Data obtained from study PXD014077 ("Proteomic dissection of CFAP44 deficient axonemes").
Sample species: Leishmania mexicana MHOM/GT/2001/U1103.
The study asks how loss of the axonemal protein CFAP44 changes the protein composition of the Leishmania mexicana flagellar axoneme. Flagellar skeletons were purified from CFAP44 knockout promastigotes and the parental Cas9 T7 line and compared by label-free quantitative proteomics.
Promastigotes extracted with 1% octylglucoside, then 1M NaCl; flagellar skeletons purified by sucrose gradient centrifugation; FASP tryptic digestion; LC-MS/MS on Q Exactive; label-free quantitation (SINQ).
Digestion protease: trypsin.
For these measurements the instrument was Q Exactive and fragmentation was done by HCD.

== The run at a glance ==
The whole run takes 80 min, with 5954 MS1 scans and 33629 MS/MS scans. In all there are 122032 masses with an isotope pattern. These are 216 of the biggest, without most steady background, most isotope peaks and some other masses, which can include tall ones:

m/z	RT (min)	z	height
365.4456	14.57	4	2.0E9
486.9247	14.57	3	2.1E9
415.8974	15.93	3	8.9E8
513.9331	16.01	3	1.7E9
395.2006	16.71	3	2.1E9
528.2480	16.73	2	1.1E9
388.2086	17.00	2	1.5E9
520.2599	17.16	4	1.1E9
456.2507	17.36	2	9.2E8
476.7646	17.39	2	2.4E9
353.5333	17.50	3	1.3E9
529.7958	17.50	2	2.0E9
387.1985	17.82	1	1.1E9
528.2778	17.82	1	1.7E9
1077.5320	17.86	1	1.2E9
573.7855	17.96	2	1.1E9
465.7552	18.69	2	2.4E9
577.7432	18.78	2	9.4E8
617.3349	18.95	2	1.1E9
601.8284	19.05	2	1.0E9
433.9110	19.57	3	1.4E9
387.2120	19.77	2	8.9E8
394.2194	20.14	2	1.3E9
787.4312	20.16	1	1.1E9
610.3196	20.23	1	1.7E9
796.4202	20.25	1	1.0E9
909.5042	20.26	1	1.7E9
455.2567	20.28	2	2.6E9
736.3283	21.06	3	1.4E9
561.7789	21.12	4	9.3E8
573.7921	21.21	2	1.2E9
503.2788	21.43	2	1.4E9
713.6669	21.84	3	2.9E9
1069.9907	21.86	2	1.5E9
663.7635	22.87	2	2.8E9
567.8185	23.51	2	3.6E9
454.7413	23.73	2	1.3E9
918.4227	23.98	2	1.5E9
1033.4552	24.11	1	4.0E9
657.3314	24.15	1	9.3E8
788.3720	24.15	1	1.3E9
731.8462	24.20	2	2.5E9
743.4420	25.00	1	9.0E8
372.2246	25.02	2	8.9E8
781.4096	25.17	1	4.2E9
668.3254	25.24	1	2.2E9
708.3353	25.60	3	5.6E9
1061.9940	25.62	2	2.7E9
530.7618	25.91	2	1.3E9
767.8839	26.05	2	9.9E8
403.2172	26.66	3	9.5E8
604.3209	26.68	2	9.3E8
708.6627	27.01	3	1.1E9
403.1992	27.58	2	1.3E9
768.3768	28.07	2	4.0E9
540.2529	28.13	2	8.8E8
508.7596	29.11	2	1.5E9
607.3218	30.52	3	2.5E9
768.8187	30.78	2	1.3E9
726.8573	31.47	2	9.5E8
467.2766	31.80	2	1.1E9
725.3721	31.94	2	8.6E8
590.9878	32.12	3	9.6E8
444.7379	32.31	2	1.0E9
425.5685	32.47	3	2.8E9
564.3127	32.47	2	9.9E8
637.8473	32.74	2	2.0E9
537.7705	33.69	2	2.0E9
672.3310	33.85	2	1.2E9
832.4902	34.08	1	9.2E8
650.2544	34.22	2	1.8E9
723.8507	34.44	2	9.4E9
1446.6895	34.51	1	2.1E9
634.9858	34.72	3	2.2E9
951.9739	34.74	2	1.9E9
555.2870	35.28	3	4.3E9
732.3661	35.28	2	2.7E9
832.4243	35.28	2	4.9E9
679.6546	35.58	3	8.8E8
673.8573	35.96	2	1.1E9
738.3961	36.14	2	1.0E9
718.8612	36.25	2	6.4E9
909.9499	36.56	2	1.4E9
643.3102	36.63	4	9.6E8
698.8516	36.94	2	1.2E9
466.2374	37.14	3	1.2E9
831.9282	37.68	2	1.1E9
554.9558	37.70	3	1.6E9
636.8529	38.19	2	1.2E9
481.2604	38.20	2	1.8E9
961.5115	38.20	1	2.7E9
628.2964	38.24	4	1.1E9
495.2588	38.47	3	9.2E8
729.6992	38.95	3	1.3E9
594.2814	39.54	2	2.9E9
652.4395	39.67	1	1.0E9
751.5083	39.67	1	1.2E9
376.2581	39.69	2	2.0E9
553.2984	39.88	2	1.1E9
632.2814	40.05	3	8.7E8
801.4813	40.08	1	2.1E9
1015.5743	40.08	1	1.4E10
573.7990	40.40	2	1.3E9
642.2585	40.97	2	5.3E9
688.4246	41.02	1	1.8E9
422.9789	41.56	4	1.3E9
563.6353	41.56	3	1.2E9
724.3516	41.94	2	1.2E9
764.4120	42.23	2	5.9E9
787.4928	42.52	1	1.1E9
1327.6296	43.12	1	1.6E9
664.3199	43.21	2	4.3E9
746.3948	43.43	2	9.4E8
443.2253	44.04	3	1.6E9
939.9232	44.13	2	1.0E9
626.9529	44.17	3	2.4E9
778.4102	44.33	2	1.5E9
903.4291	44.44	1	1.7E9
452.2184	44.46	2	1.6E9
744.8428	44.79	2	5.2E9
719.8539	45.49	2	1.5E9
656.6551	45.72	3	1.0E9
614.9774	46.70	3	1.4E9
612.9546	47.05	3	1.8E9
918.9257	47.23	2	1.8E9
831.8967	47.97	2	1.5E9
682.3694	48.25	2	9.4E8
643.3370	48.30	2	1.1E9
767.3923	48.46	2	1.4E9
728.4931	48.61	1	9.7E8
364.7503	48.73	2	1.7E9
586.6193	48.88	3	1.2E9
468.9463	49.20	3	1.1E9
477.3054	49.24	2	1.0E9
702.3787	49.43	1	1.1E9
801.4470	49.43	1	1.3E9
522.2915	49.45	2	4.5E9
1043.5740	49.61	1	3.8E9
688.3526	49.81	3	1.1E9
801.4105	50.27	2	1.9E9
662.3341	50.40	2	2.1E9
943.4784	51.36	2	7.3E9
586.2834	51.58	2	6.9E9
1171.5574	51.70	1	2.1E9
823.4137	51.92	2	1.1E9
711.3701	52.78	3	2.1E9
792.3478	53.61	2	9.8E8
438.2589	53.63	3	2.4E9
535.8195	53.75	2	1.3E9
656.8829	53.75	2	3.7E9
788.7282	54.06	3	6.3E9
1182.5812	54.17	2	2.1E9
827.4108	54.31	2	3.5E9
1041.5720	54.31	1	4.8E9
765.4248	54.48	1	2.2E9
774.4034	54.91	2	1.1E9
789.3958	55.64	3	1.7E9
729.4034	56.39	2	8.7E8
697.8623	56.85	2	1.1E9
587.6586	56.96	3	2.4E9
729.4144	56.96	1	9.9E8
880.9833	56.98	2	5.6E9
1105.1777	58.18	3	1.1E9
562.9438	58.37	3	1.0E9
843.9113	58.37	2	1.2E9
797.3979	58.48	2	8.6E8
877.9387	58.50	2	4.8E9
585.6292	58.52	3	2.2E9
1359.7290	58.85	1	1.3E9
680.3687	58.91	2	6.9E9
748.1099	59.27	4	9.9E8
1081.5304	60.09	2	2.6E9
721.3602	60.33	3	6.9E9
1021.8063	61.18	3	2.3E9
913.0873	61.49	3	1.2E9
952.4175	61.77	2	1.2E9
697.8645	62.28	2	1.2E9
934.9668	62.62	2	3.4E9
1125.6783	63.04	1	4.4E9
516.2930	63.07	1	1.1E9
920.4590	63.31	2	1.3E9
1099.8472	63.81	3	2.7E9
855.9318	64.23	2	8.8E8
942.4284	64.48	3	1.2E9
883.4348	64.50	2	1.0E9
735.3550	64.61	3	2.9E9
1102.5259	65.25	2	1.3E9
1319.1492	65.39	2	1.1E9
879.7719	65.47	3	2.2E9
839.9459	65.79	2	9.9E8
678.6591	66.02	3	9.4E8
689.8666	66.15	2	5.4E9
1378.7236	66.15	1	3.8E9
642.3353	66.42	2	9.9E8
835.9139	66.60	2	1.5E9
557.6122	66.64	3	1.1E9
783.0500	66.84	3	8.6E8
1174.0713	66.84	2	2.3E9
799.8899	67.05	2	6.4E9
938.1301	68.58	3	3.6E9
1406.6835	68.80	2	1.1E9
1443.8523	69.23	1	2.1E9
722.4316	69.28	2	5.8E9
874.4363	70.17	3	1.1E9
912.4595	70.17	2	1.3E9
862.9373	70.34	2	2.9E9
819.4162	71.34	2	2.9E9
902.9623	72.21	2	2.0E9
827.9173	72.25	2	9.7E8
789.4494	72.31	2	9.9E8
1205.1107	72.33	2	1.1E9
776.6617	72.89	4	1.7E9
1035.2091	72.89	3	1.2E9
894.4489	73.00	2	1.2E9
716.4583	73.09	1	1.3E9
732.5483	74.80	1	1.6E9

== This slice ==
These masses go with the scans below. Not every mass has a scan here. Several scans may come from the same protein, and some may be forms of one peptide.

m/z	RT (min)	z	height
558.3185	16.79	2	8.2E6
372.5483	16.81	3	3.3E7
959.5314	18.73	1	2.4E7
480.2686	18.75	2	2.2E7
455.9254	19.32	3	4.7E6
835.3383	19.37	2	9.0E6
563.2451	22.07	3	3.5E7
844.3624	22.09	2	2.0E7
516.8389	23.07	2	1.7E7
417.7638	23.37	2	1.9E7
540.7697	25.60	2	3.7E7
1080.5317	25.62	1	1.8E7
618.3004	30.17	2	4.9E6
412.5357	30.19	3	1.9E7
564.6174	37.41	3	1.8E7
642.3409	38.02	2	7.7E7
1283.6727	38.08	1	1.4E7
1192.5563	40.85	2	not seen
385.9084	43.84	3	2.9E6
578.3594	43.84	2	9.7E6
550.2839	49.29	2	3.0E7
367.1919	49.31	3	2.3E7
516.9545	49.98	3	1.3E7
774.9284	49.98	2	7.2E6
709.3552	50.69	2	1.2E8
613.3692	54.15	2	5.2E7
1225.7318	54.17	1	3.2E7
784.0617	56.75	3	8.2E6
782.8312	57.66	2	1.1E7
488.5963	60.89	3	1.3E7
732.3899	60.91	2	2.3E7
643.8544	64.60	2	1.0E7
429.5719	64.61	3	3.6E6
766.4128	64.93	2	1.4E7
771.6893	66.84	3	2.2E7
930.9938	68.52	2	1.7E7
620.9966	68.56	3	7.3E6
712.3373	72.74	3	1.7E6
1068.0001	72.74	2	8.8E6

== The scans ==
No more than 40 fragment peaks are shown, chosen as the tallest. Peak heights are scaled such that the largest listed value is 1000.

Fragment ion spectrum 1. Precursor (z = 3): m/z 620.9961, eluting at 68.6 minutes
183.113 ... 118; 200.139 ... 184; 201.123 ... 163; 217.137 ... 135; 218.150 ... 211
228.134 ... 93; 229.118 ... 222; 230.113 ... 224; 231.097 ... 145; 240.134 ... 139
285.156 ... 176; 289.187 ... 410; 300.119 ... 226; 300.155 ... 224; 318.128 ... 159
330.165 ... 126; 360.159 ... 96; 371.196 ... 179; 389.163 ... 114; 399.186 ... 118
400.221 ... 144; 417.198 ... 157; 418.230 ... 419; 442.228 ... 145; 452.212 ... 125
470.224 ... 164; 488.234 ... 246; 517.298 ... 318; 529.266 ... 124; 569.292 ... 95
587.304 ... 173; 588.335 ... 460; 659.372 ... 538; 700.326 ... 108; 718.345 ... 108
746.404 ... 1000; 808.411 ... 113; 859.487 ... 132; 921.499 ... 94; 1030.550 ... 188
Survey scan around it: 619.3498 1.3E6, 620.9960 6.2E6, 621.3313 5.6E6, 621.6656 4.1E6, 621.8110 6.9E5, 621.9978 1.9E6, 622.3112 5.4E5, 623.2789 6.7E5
Fragment annotation:
ion	m/z
y2 +AK	218.15
y3 +A	289.19
y4 +E	418.23
y5 +V	517.30
y6 +A	588.34
y7 +A	659.37
y8 +S	746.40
y9 +L	859.49
y11 +GN	1030.55
b5	488.23
b6 +V	587.30
b7 +M	718.35
y2-H2O	200.14
y2-NH3	201.12
y4-H2O	400.22
b3-H2O	240.13
b5-H2O	470.22
b6-H2O	569.29
internal NL	228.13
internal EV	229.12
internal SAA	230.11
internal TE	231.10
internal LGN	285.16
internal STE-H2O	300.12
internal AVE	300.16
internal STE	318.13
internal TEV	330.17
internal EVM	360.16
internal STEV	417.20
Peptide call: VASTEVMLGNLSAAVEAAK - 0.99
Source protein: Clathrin heavy chain (LMXM_36_1630, E9AST4)

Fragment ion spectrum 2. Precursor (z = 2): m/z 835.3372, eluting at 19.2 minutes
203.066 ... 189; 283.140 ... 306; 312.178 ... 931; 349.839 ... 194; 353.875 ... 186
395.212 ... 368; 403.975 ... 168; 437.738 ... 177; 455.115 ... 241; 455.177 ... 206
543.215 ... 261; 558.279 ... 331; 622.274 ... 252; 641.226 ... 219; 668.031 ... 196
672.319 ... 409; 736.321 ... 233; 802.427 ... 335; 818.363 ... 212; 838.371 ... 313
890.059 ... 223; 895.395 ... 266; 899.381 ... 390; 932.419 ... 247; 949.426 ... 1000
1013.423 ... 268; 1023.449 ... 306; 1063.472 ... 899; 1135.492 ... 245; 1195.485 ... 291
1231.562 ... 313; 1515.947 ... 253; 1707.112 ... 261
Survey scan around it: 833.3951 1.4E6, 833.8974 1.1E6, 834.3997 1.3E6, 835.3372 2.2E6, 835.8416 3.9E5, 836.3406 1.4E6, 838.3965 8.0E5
Fragment annotation:
ion	m/z
y8	838.37
y9 +G	895.40
y11 +GA	1023.45
y13 +GD	1195.49
y2-H2O	203.07
Peptide call: SANSDGDGAGSSMGVRDS - 0.60
Source protein: 4a-hydroxytetrahydrobiopterin dehydratase (LMXM_10_0250, E9AN35), if the peptide is right
Probably mixed in: SDNGPANNYNYM[+15.9949]HR (2+, m/z 834.85): y2 312.18, y4 622.27, y5 736.32, y6 899.38, y7 1013.42

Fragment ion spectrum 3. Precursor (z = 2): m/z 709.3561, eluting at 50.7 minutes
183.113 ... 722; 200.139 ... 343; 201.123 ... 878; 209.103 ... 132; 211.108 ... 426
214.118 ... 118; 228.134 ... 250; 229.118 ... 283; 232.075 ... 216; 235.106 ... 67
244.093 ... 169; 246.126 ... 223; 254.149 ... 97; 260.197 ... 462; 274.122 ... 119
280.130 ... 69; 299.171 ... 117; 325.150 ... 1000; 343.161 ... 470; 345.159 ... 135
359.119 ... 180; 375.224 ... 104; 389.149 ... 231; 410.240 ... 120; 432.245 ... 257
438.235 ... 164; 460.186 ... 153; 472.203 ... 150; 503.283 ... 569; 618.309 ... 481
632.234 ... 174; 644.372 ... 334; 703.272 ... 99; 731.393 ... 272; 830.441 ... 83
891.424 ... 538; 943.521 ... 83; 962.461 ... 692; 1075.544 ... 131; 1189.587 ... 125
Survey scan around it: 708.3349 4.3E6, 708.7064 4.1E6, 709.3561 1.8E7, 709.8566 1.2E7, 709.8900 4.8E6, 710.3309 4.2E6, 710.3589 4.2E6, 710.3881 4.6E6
Fragment annotation:
ion	m/z
y2 +LK	260.20
y3 +D	375.22
y4 +G	432.25
y5 +A	503.28
y6 +D	618.31
y7 +I	731.39
y8 +C[+57.0215]	891.42
y9 +A	962.46
y10 +L	1075.54
y11 +N	1189.59
b2 +EV	229.12
b3 +N	343.16
b2-H2O	211.11
b3-H2O	325.15
b4-H2O	438.24
a2	201.12
internal NL-CO	200.14
internal VN	214.12
internal NL	228.13
internal AC[+57.0215]	232.08
internal DAG	244.09
internal C[+57.0215]I-CO	246.13
internal C[+57.0215]I	274.12
internal NLA	299.17
internal LAC[+57.0215]	345.16
internal DAGD	359.12
internal C[+57.0215]ID	389.15
internal AC[+57.0215]ID	460.19
Peptide call: EVNLAC[+57.0215]IDAGDLK - 0.99
Source protein: Clathrin heavy chain (LMXM_36_1630, E9AST4)

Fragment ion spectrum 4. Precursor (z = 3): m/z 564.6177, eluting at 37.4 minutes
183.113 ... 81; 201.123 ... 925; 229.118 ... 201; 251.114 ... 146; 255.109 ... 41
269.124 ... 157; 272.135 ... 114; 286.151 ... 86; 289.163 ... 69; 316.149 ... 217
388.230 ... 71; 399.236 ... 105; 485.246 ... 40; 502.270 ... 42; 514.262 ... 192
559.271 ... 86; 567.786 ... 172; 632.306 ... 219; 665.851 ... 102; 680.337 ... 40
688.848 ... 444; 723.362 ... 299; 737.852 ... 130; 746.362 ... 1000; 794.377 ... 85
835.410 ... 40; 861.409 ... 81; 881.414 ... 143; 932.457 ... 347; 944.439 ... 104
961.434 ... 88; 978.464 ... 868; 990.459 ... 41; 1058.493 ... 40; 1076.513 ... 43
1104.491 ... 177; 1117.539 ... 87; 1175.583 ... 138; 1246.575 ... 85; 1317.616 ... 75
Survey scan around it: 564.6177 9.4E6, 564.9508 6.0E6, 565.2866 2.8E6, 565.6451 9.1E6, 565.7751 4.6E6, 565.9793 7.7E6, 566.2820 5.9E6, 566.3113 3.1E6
Fragment annotation: none
Peptide call: no peptide assigned

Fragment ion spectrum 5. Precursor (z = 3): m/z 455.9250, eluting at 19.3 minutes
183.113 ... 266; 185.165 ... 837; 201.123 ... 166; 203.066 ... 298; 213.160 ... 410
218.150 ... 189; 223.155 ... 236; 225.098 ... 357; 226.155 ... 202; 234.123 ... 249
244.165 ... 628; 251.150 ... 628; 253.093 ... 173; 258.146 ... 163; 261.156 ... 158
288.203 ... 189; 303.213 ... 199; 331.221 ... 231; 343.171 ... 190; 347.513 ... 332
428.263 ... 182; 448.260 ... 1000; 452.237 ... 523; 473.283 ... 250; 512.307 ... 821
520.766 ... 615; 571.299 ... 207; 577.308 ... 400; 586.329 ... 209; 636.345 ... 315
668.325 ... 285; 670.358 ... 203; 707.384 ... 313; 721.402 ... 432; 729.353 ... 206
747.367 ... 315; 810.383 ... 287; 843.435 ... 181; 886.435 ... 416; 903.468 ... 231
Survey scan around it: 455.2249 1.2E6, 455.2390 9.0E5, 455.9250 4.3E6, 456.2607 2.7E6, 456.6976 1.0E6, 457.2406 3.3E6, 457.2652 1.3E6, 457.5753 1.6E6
Fragment annotation:
ion	m/z
y2 +RR	331.22
y7	903.47
y7^2	452.24
y8^2 +H	520.77
y8^3	347.51
y9^2 +L	577.31
b2 +VL	213.16
y4-NH3	571.30
y5-NH3	670.36
y7-NH3	886.44
a2	185.17
Peptide call: VLLHSEVQERR - 0.90
Source protein: Leucine-rich repeat protein (LMXM_31_0470, E9B2G8)

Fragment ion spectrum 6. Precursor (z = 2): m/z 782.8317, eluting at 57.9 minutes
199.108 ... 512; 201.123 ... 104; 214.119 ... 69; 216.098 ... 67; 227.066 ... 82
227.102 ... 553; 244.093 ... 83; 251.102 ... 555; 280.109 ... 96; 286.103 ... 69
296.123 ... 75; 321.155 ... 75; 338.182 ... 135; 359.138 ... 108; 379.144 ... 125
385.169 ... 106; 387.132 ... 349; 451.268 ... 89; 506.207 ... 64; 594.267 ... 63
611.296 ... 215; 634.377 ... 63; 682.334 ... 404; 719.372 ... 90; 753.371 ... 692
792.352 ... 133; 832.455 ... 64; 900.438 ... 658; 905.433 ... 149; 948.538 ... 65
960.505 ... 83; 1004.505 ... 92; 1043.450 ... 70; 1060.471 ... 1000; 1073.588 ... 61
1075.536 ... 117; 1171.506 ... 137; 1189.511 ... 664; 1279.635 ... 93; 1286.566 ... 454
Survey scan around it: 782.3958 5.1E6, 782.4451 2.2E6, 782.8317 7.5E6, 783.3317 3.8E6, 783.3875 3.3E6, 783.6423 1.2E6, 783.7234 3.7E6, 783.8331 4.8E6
Fragment annotation:
ion	m/z
y2 +YR	338.18
y3 +L	451.27
y4 +C[+57.0215]	611.30
y5 +A	682.33
y6 +A	753.37
y7 +F	900.44
y8 +C[+57.0215]	1060.47
y9 +E	1189.51
y10 +P	1286.57
y2-NH3	321.16
y4-NH3	594.27
y8-NH3	1043.45
y9-H2O	1171.51
a2	251.10
internal PE-CO	199.11
internal PE	227.10
internal C[+57.0215]FA	379.14
internal PEC[+57.0215]	387.13
Peptide call: DYPEC[+57.0215]FAAC[+57.0215]LYR - 0.99
Source protein: Clathrin heavy chain (LMXM_36_1630, E9AST4)

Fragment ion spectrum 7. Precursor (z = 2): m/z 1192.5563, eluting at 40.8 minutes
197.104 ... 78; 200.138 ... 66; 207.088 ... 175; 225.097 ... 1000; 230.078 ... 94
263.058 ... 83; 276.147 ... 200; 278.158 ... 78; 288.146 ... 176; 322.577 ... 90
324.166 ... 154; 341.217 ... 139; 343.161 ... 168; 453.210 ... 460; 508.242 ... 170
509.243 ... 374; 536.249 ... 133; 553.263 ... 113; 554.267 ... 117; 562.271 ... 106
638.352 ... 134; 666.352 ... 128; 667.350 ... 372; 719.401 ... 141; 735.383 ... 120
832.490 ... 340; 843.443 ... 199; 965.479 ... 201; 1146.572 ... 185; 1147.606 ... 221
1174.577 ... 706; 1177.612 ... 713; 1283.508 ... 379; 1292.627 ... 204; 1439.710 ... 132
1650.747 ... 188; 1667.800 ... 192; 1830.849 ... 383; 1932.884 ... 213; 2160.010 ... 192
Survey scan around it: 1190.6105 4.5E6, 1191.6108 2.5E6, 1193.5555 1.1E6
Fragment annotation:
ion	m/z
y6	719.40
y7 +L	832.49
y10 +SEE	1177.61
y11 +D	1292.63
y12 +F	1439.71
y14 +NN	1667.80
y15 +Y	1830.85
y18 +VET	2160.01
b2 +HS	225.10
b3 +V	324.17
b4 +E	453.21
b5 +T	554.27
y14-NH3	1650.75
b2-H2O	207.09
b5-H2O	536.25
a2	197.10
Peptide call: HSVETYNNFDSEELSSRLEK - 0.99
Source protein: Clathrin heavy chain (LMXM_36_1630, E9AST4)

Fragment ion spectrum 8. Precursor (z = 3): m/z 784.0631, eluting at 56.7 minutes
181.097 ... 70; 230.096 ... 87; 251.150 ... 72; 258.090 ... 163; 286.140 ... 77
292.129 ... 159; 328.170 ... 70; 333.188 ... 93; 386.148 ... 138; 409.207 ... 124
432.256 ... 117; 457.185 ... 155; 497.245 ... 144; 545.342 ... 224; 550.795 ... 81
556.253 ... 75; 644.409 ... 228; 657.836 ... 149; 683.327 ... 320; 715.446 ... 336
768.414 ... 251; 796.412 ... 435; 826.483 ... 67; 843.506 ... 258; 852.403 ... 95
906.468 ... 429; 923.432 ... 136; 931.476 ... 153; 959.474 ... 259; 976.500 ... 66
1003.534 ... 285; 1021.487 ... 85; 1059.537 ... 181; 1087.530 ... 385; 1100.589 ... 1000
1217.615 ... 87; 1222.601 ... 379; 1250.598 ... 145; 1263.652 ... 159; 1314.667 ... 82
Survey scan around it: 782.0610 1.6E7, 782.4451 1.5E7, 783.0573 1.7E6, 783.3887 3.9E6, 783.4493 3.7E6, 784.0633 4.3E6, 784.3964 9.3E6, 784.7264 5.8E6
Fragment annotation:
ion	m/z
y8	906.47
y9 +D	1021.49
y11 +PV	1217.62
y12 +P	1314.67
y12^2	657.84
b2 +HL	251.15
b7	852.40
b8 +A	923.43
Peptide call: HLQAWSEALPPVDPSYSPTVR - 0.90
Source protein: Leucine-rich repeat protein (LMXM_31_0470, E9B2G8)
Probably mixed in: PRNEWIYQYPC[+57.0215]QAVIVASR (3+, m/z 784.06): y3 333.19, y4 432.26, b4 497.25, y5 545.34, y6 644.41, b5 683.33, y7 715.45, b6 796.41, y8 843.51, b7 959.47, y9 1003.53, b8 1087.53, y10 1100.59, b9 1250.60, y11 1263.65

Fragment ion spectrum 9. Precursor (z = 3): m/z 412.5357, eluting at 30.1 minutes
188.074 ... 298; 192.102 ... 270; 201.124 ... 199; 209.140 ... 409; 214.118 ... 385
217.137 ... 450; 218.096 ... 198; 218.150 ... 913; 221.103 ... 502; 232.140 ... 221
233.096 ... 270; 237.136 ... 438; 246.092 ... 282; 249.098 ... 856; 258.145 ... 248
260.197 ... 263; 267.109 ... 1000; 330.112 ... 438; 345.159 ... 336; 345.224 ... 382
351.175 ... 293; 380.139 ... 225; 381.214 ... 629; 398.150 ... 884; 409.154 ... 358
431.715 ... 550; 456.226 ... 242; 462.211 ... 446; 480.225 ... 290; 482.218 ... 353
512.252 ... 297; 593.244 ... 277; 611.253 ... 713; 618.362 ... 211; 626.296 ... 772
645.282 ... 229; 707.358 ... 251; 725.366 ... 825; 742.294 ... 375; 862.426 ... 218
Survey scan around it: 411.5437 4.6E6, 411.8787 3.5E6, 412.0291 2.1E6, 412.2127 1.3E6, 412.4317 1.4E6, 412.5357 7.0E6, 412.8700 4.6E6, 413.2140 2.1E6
Fragment annotation:
ion	m/z
y2 +AK	218.15
y3 +Y	381.21
y4 +M	512.25
y5 +N	626.30
y6 +V	725.37
y7 +H	862.43
y7^2	431.72
y2-NH3	201.12
a2	217.14
internal VNM	345.16
internal HVN	351.18
internal MEH-H2O	380.14
internal MEH	398.15
internal NMY	409.15
internal HVNM	482.22
Peptide call: LMEHVNMYAK - 0.99
Source protein: Clathrin heavy chain (LMXM_36_1630, E9AST4)

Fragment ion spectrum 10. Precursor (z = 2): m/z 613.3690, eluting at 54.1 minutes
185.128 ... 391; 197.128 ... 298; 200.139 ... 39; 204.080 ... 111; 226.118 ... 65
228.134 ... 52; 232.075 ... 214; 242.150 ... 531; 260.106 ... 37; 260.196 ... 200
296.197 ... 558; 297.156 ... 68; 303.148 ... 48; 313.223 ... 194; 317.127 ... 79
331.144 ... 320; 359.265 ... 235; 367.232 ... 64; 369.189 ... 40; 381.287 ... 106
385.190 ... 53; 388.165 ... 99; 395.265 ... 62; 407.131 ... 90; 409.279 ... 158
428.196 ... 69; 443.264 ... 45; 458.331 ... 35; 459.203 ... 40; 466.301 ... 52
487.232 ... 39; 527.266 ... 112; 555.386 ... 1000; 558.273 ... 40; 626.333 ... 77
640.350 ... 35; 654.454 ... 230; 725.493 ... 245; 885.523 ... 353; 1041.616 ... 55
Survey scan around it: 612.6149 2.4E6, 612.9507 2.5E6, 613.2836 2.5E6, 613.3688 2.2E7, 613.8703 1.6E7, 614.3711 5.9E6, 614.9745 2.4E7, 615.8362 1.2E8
Fragment annotation:
ion	m/z
y2 +LK	260.20
y3 +V	359.27
y4 +V	458.33
y5 +P	555.39
y6 +V	654.45
y7 +A	725.49
y8 +C[+57.0215]	885.52
y8^2	443.26
y10 +GV	1041.62
b2 +LA	185.13
b3 +G	242.15
internal VP	197.13
internal C[+57.0215]A-CO	204.08
internal AGV	228.13
internal C[+57.0215]A	232.08
internal VC[+57.0215]	260.11
internal VPV	296.20
internal GVC[+57.0215]	317.13
internal VC[+57.0215]A	331.14
internal AVPV	367.23
internal AGVC[+57.0215]	388.17
internal VPVV	395.27
internal PVVL	409.28
internal C[+57.0215]AVP	428.20
Peptide call: LAGVC[+57.0215]AVPVVLK - 0.99
Source protein: Clathrin heavy chain (LMXM_36_1630, E9AST4)

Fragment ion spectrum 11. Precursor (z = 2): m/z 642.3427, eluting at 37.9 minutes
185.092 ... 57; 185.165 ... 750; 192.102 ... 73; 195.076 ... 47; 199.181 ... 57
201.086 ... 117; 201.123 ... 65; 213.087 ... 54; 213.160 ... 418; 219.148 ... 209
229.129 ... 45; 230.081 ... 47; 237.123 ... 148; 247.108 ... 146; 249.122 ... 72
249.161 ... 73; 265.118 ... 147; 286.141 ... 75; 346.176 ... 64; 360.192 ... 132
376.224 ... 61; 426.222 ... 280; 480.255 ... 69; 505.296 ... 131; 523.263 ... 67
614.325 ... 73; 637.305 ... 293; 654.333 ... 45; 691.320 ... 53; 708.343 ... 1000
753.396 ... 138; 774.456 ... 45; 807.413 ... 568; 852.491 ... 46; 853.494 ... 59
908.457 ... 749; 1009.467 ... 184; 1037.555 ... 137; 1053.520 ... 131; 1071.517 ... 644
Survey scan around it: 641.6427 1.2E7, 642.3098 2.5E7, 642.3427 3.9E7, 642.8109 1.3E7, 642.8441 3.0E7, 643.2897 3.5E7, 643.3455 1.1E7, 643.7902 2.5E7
Fragment annotation:
ion	m/z
y4	523.26
y5 +N	637.31
y6 +A	708.34
y7 +V	807.41
y8 +T	908.46
y9 +Y	1071.52
b2 +VL	213.16
b3 +Y	376.22
y2-NH3	229.13
y6-NH3	691.32
y9-H2O	1053.52
a2	185.17
internal TV	201.12
internal YT-CO	237.12
internal YT-H2O	247.11
internal YT	265.12
Peptide call: VLYTVANNYAR - 0.99
Source protein: Clathrin heavy chain (LMXM_36_1630, E9AST4)

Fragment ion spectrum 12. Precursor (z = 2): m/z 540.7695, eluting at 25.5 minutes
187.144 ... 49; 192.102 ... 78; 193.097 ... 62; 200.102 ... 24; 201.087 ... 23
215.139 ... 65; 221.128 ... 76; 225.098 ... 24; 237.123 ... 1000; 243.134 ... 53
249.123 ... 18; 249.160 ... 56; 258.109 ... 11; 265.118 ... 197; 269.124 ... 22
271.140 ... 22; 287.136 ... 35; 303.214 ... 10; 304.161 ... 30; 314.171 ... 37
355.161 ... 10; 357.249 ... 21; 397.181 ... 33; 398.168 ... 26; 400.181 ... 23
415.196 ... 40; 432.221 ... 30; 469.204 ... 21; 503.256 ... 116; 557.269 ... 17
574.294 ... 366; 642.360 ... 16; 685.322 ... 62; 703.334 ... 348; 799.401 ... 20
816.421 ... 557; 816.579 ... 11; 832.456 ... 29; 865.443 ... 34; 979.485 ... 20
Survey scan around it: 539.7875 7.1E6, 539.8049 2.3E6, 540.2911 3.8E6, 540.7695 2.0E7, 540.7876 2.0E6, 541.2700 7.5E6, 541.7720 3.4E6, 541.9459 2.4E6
Fragment annotation:
ion	m/z
y2 +ER	304.16
y3 +Q	432.22
y4 +A	503.26
y5 +A	574.29
y6 +E	703.33
y7 +L	816.42
y8 +Y	979.49
b2 +TY	265.12
y2-NH3	287.14
y3-NH3	415.20
y5-NH3	557.27
y6-H2O	685.32
y7-NH3	799.40
a2	237.12
internal AQ	200.10
internal EA	201.09
internal LE-CO	215.14
internal LE	243.13
internal QE	258.11
internal AAQ	271.14
internal LEA	314.17
internal EAAQ	400.18
Peptide call: TYLEAAQER - 0.99
Source protein: Clathrin heavy chain (LMXM_36_1630, E9AST4)

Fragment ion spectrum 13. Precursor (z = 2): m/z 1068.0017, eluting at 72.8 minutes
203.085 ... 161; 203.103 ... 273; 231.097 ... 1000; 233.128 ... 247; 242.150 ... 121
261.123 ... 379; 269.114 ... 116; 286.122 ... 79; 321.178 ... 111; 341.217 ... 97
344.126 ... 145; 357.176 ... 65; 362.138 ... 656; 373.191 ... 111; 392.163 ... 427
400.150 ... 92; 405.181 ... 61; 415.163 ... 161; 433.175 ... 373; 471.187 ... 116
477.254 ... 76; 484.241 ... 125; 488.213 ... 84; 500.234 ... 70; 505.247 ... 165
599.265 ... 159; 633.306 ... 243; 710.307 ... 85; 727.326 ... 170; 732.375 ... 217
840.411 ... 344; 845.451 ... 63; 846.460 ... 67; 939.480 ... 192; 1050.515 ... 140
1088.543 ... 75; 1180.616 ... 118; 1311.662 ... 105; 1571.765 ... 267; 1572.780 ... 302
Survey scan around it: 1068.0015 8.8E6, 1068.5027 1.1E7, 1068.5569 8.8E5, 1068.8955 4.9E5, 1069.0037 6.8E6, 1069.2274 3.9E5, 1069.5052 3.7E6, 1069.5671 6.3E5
Fragment annotation:
ion	m/z
y3 +SSK	321.18
y4 +Y	484.24
y5 +D	599.27
y6 +Q	727.33
y7 +L	840.41
y8 +V	939.48
y10 +IQ	1180.62
y11 +M	1311.66
y13 +PY	1571.77
b2 +TE	231.10
b3 +M	362.14
b4 +A	433.18
y6-NH3	710.31
y9-NH3	1050.52
b3-H2O	344.13
b4-H2O	415.16
a2	203.10
a4	405.18
internal MA	203.09
internal PY-CO	233.13
internal IQ	242.15
internal PY	261.12
internal IQV	341.22
internal LQD	357.18
internal MIQ	373.19
internal MPY	392.16
internal PYMI	505.25
internal PYMIQ	633.31
internal PYMIQV	732.38
y13+i	1572.78
Peptide call: TEMAMPYMIQVLQDYSSK - 0.99
Source protein: Clathrin heavy chain (LMXM_36_1630, E9AST4)

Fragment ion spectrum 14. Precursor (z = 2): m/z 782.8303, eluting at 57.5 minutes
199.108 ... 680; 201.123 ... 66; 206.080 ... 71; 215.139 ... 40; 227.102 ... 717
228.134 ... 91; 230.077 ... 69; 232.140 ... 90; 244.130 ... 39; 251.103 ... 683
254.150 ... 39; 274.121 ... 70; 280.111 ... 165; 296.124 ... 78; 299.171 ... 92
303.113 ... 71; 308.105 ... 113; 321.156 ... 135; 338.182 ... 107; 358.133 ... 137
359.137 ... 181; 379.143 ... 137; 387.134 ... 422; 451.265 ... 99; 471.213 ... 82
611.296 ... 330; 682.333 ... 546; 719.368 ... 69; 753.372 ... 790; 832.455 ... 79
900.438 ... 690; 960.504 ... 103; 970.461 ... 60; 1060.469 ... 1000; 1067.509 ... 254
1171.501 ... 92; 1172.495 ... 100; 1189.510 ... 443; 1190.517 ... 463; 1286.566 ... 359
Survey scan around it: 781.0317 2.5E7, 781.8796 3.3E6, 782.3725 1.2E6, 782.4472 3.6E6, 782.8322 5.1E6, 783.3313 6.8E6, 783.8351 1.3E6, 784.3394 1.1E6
The same precursor as scan 6 and at about the same time. Shared peaks include that scan's y3, y4, y5, y6, y7, y8, y9 and y10.
Fragment annotation:
ion	m/z
y2 +YR	338.18
y3 +L	451.27
y4 +C[+57.0215]	611.30
y5 +A	682.33
y6 +A	753.37
y7 +F	900.44
y8 +C[+57.0215]	1060.47
y9 +E	1189.51
y10 +P	1286.57
y2-NH3	321.16
y9-H2O	1171.50
y9-NH3	1172.50
a2	251.10
internal PE-CO	199.11
internal PE	227.10
internal C[+57.0215]L	274.12
internal C[+57.0215]F-CO	280.11
internal AAC[+57.0215]	303.11
internal C[+57.0215]F	308.11
internal C[+57.0215]FA	379.14
internal PEC[+57.0215]	387.13
y9+i	1190.52
Peptide call: DYPEC[+57.0215]FAAC[+57.0215]LYR - 0.99
Source protein: Clathrin heavy chain (LMXM_36_1630, E9AST4)

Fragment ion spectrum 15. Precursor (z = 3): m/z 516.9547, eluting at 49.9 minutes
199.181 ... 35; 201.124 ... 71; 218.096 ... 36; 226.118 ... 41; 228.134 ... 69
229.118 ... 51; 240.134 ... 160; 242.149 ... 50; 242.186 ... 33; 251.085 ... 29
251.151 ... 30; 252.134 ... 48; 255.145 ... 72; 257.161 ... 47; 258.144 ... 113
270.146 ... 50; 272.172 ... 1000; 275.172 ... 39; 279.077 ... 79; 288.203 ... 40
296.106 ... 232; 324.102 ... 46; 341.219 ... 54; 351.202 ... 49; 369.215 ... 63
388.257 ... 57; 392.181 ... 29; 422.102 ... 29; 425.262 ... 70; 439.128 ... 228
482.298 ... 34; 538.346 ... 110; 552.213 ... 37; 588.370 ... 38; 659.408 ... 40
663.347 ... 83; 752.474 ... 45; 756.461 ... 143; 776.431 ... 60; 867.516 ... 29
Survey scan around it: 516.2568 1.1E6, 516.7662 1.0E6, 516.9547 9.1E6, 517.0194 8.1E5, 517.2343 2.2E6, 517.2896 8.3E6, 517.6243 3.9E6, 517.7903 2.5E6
Fragment annotation:
ion	m/z
y2 +QK	275.17
y3 +L	388.26
y5 +TV	588.37
y6 +A	659.41
y7 +P	756.46
b2 +C[+57.0215]Y	324.10
b3 +D	439.13
b4 +L	552.21
y2-H2O	257.16
y2-NH3	258.14
a2	296.11
internal PAT-H2O	252.13
internal PAT	270.15
internal VLQ	341.22
internal PATV	369.22
internal YDL	392.18
internal PATVL	482.30
Peptide call: C[+57.0215]YDLLKPATVLQK - 0.99
Source protein: Clathrin heavy chain (LMXM_36_1630, E9AST4)

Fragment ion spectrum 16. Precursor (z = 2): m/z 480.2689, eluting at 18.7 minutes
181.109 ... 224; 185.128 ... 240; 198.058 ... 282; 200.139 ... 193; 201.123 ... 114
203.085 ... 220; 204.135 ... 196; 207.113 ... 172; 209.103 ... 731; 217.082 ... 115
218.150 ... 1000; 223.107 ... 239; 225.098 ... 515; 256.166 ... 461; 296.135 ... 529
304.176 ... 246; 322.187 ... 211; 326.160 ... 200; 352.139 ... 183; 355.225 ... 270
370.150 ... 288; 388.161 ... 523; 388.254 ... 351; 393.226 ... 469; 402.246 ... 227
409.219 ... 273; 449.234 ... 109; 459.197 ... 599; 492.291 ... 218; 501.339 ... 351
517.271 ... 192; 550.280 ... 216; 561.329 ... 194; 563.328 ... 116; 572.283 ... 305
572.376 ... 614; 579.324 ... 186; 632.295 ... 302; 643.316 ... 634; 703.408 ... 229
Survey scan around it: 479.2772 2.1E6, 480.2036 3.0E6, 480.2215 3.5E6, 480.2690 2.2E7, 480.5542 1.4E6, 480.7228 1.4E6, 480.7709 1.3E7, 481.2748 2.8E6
Fragment annotation:
ion	m/z
y2 +AK	218.15
y4 +AV	388.25
y5 +I	501.34
y6 +A	572.38
y7^2 +H	355.23
b3 +YSH	388.16
b4 +A	459.20
b5 +I	572.28
b6 +A	643.32
y2-H2O	200.14
y2-NH3	201.12
b3-H2O	370.15
a2	223.11
internal HA-CO	181.11
internal AI	185.13
internal HA	209.10
internal SH	225.10
internal AIA	256.17
internal SHA	296.14
internal HAI	322.19
internal HAIA	393.23
internal SHAI	409.22
Peptide call: YSHAIAVAK - 0.99
Source protein: Clathrin heavy chain (LMXM_36_1630, E9AST4)

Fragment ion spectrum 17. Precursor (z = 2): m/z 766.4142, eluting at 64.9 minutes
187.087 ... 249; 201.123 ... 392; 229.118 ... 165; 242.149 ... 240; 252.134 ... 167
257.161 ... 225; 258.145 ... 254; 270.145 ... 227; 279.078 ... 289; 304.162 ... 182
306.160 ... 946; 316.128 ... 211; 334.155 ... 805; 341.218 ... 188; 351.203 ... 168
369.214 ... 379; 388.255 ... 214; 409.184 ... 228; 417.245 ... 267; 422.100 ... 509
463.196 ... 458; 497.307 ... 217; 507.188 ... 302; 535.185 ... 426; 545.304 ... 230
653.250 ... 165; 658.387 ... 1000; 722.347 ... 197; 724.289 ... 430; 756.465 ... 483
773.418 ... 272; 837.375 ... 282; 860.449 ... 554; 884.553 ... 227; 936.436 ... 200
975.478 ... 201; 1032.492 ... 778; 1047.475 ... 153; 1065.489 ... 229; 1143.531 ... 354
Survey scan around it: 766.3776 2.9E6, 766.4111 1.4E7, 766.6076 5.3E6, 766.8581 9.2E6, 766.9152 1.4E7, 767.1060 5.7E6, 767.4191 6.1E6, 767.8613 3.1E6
Fragment annotation:
ion	m/z
y3 +LQK	388.26
y7	756.47
y8 +K	884.55
b3 +C[+39.9949]YD	422.10
b4 +L	535.19
y2-H2O	257.16
y2-NH3	258.15
a2	279.08
a4	507.19
Peptide call: C[+39.9949]YDLLKPATVLQK - 0.40
Source protein: Clathrin heavy chain (LMXM_36_1630, E9AST4), if the peptide is right

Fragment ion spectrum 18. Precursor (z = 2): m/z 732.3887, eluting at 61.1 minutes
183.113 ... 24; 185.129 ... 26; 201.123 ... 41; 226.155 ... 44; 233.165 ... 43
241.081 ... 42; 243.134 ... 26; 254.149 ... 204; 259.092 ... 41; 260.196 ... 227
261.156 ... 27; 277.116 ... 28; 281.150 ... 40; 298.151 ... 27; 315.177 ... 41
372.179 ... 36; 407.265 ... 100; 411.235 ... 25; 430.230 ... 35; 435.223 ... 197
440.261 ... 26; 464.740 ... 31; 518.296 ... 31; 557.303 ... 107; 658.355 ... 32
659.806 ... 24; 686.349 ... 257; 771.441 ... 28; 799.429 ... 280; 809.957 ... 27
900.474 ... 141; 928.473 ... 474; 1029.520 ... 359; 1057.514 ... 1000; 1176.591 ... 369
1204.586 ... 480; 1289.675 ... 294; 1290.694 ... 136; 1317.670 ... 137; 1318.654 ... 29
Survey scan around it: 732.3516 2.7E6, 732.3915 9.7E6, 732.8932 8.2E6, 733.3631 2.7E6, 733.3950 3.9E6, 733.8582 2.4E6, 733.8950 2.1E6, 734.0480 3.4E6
Fragment annotation:
ion	m/z
y2 +LK	260.20
y3 +F	407.27
b3 +TGR	315.18
b5 +LE	557.30
b6 +E	686.35
b7 +L	799.43
b8 +E	928.47
b8^2	464.74
b9 +E	1057.51
b10 +F	1204.59
b11 +L	1317.67
y4-H2O	518.30
b3-NH3	298.15
b4-NH3	411.24
a6	658.36
a8	900.47
a9	1029.52
a10	1176.59
a11	1289.68
internal EE-H2O	241.08
internal LE	243.13
internal EE	259.09
internal EF	277.12
internal LEE	372.18
Peptide call: TGRLEELEEFLK - 0.99
Source protein: Clathrin heavy chain (LMXM_36_1630, E9AST4)

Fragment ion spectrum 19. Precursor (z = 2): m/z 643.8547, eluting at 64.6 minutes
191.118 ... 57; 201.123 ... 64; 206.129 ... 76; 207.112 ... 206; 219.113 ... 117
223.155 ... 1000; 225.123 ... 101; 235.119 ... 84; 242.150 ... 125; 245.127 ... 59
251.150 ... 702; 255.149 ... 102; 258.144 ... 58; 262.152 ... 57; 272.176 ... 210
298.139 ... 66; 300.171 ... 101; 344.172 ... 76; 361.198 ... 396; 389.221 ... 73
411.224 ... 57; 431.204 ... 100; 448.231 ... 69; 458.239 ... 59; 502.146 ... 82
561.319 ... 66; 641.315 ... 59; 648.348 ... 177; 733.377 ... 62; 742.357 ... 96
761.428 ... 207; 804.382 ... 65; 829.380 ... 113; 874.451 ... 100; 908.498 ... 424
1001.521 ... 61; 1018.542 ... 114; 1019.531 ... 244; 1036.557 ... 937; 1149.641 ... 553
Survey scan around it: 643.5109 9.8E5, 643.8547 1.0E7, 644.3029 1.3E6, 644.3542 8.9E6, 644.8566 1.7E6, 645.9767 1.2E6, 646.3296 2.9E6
Fragment annotation:
ion	m/z
y2 +SR	262.15
y3 +W	448.23
y4 +L	561.32
y5 +S	648.35
y6 +L	761.43
y7 +F	908.50
y8 +Q	1036.56
y9 +L	1149.64
b2 +HL	251.15
y2-NH3	245.13
y3-NH3	431.20
y8-H2O	1018.54
y8-NH3	1019.53
b3-H2O	361.20
a2	223.16
internal LS	201.12
internal LQ	242.15
internal LW-CO	272.18
internal LW	300.17
internal LQF	389.22
Peptide call: HLQFLSLWSR - 0.99
Source protein: Leucine-rich repeat protein (LMXM_31_0470, E9B2G8)

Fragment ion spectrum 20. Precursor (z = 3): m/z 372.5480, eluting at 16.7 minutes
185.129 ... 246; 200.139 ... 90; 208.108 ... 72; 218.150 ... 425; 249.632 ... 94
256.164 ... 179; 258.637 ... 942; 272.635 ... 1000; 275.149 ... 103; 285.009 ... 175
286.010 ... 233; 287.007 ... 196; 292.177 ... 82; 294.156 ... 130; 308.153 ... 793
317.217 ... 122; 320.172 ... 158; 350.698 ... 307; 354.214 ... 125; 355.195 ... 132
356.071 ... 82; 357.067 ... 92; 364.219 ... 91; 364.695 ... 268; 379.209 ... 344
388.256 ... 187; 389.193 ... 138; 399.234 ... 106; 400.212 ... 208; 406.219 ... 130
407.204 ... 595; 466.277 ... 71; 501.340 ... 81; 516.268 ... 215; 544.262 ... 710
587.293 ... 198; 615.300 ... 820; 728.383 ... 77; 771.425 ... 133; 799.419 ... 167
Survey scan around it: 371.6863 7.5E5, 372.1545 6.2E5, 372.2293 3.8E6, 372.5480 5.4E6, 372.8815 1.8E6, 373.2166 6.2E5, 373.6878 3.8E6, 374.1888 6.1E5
Against scan 16, the neutral mass is about 156.10 Da heavier. The peaks in common include that scan's y2, y4 and y5. Moved by the same mass: that scan's b3 to 544.26 (b4 here), b4 to 615.30 (b5 here), b5 to 728.38 (b6 here), b6 to 799.42 (b7 here).
Fragment annotation:
ion	m/z
y2 +AK	218.15
y3 +V	317.22
y4 +A	388.26
y5 +I	501.34
b2 +RY	320.17
b3 +S	407.20
b4 +H	544.26
b4^2	272.64
b5 +A	615.30
b5^2	308.15
b6 +I	728.38
b6^2	364.70
b7 +A	799.42
b7^2	400.21
y2-H2O	200.14
b3-H2O	389.19
a2	292.18
a3	379.21
a4	516.27
a7	771.43
internal AI	185.13
internal AIA	256.16
Peptide call: RYSHAIAVAK - 0.99
Source protein: Clathrin heavy chain (LMXM_36_1630, E9AST4)

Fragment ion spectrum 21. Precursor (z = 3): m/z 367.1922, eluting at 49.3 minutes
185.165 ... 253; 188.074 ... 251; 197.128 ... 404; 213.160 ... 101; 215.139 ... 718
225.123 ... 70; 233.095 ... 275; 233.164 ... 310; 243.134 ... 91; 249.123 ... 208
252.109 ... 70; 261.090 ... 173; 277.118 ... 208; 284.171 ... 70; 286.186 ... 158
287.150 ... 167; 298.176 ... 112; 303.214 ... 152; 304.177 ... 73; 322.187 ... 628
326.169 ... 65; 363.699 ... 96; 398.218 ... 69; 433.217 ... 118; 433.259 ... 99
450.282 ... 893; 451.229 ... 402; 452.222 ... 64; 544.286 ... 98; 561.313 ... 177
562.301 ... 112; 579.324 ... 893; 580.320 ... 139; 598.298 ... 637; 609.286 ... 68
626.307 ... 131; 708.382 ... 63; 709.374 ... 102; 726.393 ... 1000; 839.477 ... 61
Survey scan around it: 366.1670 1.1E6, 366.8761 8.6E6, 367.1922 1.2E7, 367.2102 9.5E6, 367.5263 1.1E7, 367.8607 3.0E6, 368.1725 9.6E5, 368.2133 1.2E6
Fragment annotation:
ion	m/z
y2 +RK	303.21
y3 +F	450.28
y4 +E	579.32
y5 +F	726.39
y5^2	363.70
y6 +L	839.48
b2 +ME	261.09
y2-NH3	286.19
y3-NH3	433.26
y4-H2O	561.31
y4-NH3	562.30
y5-H2O	708.38
a2	233.10
internal EL-CO	215.14
internal EL-H2O	225.12
internal EL	243.13
internal FE-CO	249.12
internal FE	277.12
internal FR	304.18
internal EFR	433.22
Peptide call: MELFEFRK - 0.99
Source protein: Clathrin heavy chain (LMXM_36_1630, E9AST4)

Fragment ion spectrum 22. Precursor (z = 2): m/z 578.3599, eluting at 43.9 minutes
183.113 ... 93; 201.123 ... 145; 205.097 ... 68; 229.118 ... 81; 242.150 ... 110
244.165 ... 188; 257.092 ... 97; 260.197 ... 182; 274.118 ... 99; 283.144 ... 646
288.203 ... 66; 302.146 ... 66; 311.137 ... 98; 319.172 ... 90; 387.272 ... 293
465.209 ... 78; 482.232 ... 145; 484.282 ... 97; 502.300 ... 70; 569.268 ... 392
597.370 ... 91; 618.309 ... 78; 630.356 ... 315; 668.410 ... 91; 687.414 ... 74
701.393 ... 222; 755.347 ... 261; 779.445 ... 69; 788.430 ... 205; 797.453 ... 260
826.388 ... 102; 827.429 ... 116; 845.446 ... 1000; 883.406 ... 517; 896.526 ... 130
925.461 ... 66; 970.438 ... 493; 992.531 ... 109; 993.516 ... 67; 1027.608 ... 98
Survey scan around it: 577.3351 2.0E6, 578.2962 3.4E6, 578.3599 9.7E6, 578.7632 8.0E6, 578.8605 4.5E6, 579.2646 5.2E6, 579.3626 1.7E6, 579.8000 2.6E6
Fragment annotation:
ion	m/z
y2 +LK	260.20
y10	1027.61
b5	484.28
b6 +L	597.37
b7 +A	668.41
b8 +E	797.45
b9 +V	896.53
b8-H2O	779.45
Peptide call: KGVQALAEVLK - 0.90
Source protein: Leucine-rich repeat protein (LMXM_31_0470, E9B2G8)
Probably mixed in: WSGAWSYGSR (2+, m/z 578.76): b2 274.12, y3 319.17, y5 569.27, y6 755.35, y7 826.39, y8 883.41, y9 970.44

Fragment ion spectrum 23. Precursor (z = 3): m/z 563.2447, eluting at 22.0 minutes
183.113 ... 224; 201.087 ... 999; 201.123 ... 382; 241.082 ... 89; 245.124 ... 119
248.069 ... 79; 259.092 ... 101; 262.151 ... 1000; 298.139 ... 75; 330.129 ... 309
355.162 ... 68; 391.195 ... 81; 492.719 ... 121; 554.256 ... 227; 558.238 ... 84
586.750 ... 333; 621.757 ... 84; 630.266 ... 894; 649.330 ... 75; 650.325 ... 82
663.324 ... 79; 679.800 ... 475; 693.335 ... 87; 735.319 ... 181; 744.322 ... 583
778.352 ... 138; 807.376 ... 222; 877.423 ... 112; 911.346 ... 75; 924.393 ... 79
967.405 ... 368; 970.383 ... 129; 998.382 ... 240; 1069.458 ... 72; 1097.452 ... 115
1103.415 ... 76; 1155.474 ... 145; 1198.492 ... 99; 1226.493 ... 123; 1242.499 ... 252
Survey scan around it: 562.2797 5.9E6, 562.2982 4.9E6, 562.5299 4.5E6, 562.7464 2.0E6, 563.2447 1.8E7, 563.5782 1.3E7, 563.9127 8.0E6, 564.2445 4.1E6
Fragment annotation:
ion	m/z
y2 +SR	262.15
y3 +E	391.20
y4 +Y	554.26
y7^2 +C[+57.0215]NR	492.72
y8^2 +M	558.24
y9^2 +G	586.75
y10^2 +S	630.27
y11^2 +V	679.80
y12^2 +E	744.32
b2 +AE	201.09
b3 +E	330.13
y2-NH3	245.12
y5-NH3	693.34
y6-NH3	807.38
y7-NH3	967.41
y8-H2O	1097.45
y9-NH3	1155.47
y10-NH3	1242.50
y10-NH3^2	621.76
y12-H2O^2	735.32
internal EE-H2O	241.08
internal EE	259.09
Peptide call: AEEVSGMC[+57.0215]NRYESR - 0.99
Source protein: Clathrin heavy chain (LMXM_36_1630, E9AST4)

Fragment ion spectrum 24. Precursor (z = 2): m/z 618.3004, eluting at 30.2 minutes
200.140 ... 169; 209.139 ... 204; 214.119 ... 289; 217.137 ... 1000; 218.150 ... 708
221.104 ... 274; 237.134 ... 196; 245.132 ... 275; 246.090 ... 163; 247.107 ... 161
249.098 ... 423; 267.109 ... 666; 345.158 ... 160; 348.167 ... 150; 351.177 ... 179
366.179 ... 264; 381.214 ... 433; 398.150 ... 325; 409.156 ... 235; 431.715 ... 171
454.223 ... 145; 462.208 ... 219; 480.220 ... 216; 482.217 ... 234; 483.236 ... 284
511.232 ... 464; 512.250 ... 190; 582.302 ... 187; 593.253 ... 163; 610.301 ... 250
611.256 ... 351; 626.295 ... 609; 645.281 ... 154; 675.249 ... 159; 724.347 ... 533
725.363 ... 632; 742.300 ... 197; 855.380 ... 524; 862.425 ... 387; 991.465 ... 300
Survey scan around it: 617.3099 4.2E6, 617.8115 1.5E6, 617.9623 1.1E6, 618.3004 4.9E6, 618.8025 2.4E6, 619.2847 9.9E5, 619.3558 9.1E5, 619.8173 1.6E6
Same neutral mass as scan 9, in a different charge state and at about the same time. Recurring here: scan 9's y2, y3, y4, y5, y6, y7 and y7^2.
Fragment annotation:
ion	m/z
y2 +AK	218.15
y3 +Y	381.21
y4 +M	512.25
y5 +N	626.30
y6 +V	725.36
y7 +H	862.43
y7^2	431.72
y8 +E	991.47
b2 +LM	245.13
b4 +EH	511.23
b5 +V	610.30
b6 +N	724.35
b7 +M	855.38
y2-H2O	200.14
a2	217.14
a4	483.24
a5	582.30
internal HV-CO	209.14
internal VN	214.12
internal HV	237.13
internal NM	246.09
internal EH-H2O	249.10
internal EH	267.11
internal VNM	345.16
internal EHV-H2O	348.17
internal HVN	351.18
internal EHV	366.18
internal MEH	398.15
internal NMY	409.16
internal EHVN	480.22
internal HVNM	482.22
Peptide call: LMEHVNMYAK - 0.99
Source protein: Clathrin heavy chain (LMXM_36_1630, E9AST4)

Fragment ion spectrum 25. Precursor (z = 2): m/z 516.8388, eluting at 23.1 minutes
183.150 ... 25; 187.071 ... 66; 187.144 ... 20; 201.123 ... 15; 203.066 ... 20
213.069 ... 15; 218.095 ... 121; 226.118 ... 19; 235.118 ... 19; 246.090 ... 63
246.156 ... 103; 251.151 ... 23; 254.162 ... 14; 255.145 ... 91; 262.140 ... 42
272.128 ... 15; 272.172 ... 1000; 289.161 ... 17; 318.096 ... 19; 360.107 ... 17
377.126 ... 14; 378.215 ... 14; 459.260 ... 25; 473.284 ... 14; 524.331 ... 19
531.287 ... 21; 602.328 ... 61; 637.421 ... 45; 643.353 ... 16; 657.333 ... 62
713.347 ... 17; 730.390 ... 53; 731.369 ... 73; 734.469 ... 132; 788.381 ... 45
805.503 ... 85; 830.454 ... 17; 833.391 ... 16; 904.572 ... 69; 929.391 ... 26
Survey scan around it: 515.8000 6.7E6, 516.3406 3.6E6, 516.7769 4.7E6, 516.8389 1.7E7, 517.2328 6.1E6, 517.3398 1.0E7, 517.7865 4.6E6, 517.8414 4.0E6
Fragment annotation:
ion	m/z
y4	524.33
y5 +I	637.42
y6 +P	734.47
y7 +A	805.50
y8 +V	904.57
Peptide call: KVAPIHVIR - 0.90
Source protein: Clathrin heavy chain (LMXM_36_1630, E9AST4)

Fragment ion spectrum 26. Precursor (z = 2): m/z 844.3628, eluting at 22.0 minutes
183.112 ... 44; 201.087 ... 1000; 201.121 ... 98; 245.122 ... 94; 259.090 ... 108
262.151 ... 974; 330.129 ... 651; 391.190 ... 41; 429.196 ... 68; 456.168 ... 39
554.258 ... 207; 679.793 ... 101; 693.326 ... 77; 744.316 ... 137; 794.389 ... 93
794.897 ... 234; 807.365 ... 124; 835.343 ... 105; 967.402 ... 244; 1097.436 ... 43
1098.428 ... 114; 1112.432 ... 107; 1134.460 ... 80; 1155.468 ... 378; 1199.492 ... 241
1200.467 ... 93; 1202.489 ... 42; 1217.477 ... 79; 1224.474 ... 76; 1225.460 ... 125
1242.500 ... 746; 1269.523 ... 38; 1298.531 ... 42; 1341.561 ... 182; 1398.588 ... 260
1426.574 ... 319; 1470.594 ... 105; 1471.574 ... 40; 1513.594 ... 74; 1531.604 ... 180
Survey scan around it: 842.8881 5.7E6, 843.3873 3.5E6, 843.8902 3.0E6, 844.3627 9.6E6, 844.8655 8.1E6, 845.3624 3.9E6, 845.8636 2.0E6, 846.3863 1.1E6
The same neutral mass as scan 23, in a different charge state and at about the same time. Recurring here: scan 23's b2, b3, y2, y3, y4, y11^2 and y12^2.
Fragment annotation:
ion	m/z
y2 +SR	262.15
y3 +E	391.19
y4 +Y	554.26
y11^2	679.79
y12^2 +E	744.32
b2 +AE	201.09
b3 +E	330.13
b4 +V	429.20
b10	1134.46
b12 +YE	1426.57
b13 +S	1513.59
y2-NH3	245.12
y5-NH3	693.33
y6-NH3	807.37
y7-NH3	967.40
y8-NH3	1098.43
y9-NH3	1155.47
y10-NH3	1242.50
y11-NH3	1341.56
y12-NH3	1470.59
precursor-H2O^2	835.34
internal EE	259.09
Peptide call: AEEVSGMC[+57.0215]NRYESR - 0.99
Source protein: Clathrin heavy chain (LMXM_36_1630, E9AST4)

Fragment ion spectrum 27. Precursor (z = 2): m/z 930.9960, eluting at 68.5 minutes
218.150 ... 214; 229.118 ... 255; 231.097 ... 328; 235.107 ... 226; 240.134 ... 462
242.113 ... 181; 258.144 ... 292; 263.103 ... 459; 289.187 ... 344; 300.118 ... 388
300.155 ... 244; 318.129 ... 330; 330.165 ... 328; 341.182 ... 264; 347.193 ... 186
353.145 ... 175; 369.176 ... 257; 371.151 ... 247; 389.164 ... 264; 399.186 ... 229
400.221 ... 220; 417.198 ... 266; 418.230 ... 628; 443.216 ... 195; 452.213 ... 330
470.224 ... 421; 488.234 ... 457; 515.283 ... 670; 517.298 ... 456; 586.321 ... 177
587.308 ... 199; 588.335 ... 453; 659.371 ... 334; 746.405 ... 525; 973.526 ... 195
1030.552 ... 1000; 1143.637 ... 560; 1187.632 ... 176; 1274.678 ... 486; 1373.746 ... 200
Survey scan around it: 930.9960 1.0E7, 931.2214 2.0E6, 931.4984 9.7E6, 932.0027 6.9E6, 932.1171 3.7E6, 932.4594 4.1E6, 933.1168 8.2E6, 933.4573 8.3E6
The same neutral mass as scan 1, in a different charge state and at about the same time. The peaks in common include that scan's y2, y3, y4, y5, y6, y7, y8 and y11.
Fragment annotation:
ion	m/z
y2 +AK	218.15
y3 +A	289.19
y4 +E	418.23
y5 +V	517.30
y6 +A	588.34
y7 +A	659.37
y8 +S	746.41
y10 +NL	973.53
y11 +G	1030.55
y12 +L	1143.64
y13 +M	1274.68
y14 +V	1373.75
b3 +VAS	258.14
b5 +TE	488.23
b6 +V	587.31
y4-H2O	400.22
b3-H2O	240.13
b4-H2O	341.18
b5-H2O	470.22
internal EV	229.12
internal TE	231.10
internal STE-H2O	300.12
internal AVE	300.16
internal STE	318.13
internal TEV	330.17
internal ASTE	389.16
internal STEV	417.20
Peptide call: VASTEVMLGNLSAAVEAAK - 0.99
Source protein: Clathrin heavy chain (LMXM_36_1630, E9AST4)

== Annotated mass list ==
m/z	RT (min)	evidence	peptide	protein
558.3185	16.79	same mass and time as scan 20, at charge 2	RYSHAIAVAK	Clathrin heavy chain (E9AST4)
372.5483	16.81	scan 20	RYSHAIAVAK	Clathrin heavy chain (E9AST4)
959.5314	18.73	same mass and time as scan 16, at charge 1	YSHAIAVAK	Clathrin heavy chain (E9AST4)
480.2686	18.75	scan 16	YSHAIAVAK	Clathrin heavy chain (E9AST4)
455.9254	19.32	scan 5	VLLHSEVQERR	Leucine-rich repeat protein (E9B2G8)
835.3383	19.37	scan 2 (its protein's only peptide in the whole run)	SANSDGDGAGSSMGVRDS (uncertain)	4a-hydroxytetrahydrobiopterin dehydratase (E9AN35), if the peptide is right (rests on one peptide)
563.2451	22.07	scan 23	AEEVSGMC[+57.0215]NRYESR	Clathrin heavy chain (E9AST4)
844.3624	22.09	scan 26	AEEVSGMC[+57.0215]NRYESR	Clathrin heavy chain (E9AST4)
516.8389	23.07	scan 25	KVAPIHVIR	Clathrin heavy chain (E9AST4)
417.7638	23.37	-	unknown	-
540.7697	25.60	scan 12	TYLEAAQER	Clathrin heavy chain (E9AST4)
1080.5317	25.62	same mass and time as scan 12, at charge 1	TYLEAAQER	Clathrin heavy chain (E9AST4)
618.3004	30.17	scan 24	LMEHVNMYAK	Clathrin heavy chain (E9AST4)
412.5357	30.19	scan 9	LMEHVNMYAK	Clathrin heavy chain (E9AST4)
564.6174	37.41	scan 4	unknown	-
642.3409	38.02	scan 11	VLYTVANNYAR	Clathrin heavy chain (E9AST4)
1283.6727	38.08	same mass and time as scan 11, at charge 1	VLYTVANNYAR	Clathrin heavy chain (E9AST4)
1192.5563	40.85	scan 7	HSVETYNNFDSEELSSRLEK	Clathrin heavy chain (E9AST4)
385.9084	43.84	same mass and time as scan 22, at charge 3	KGVQALAEVLK	Leucine-rich repeat protein (E9B2G8)
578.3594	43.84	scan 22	KGVQALAEVLK	Leucine-rich repeat protein (E9B2G8)
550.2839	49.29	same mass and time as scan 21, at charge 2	MELFEFRK	Clathrin heavy chain (E9AST4)
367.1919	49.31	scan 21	MELFEFRK	Clathrin heavy chain (E9AST4)
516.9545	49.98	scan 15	C[+57.0215]YDLLKPATVLQK	Clathrin heavy chain (E9AST4)
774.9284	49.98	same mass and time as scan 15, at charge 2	C[+57.0215]YDLLKPATVLQK	Clathrin heavy chain (E9AST4)
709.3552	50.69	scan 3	EVNLAC[+57.0215]IDAGDLK	Clathrin heavy chain (E9AST4)
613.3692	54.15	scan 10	LAGVC[+57.0215]AVPVVLK	Clathrin heavy chain (E9AST4)
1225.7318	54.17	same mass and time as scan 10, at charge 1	LAGVC[+57.0215]AVPVVLK	Clathrin heavy chain (E9AST4)
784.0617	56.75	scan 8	HLQAWSEALPPVDPSYSPTVR	Leucine-rich repeat protein (E9B2G8)
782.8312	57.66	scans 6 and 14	DYPEC[+57.0215]FAAC[+57.0215]LYR	Clathrin heavy chain (E9AST4)
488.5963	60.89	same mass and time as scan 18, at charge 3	TGRLEELEEFLK	Clathrin heavy chain (E9AST4)
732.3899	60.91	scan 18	TGRLEELEEFLK	Clathrin heavy chain (E9AST4)
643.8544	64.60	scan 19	HLQFLSLWSR	Leucine-rich repeat protein (E9B2G8)
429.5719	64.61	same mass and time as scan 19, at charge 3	HLQFLSLWSR	Leucine-rich repeat protein (E9B2G8)
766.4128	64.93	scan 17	C[+39.9949]YDLLKPATVLQK (only a guess)	Clathrin heavy chain (E9AST4), if the peptide is right
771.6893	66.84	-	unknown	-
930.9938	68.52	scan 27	VASTEVMLGNLSAAVEAAK	Clathrin heavy chain (E9AST4)
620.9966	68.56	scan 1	VASTEVMLGNLSAAVEAAK	Clathrin heavy chain (E9AST4)
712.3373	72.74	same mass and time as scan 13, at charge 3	TEMAMPYMIQVLQDYSSK	Clathrin heavy chain (E9AST4)
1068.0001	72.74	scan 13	TEMAMPYMIQVLQDYSSK	Clathrin heavy chain (E9AST4)

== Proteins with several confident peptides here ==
- Scans 1, 3, 6, 7, 9, 10, 11, 12, 13, 14, 15, 16, 18, 20, 21, 23, 24, 25, 26 and 27: 16 peptides of Clathrin heavy chain (LMXM_36_1630, E9AST4). These scans cover residues 1197-1208, 1233-1262, 1272-1310, 1349-1358, 1458-1475, 1499-1526, 1537-1546, 1577-1601 and 1608-1625 of its 1693 residues. Scan 17 may belong here too.
- Scans 5, 8, 19 and 22: 4 peptides of Leucine-rich repeat protein (LMXM_31_0470, E9B2G8). These scans cover residues 253-263, 493-503, 664-684 and 800-809 of its 884 residues.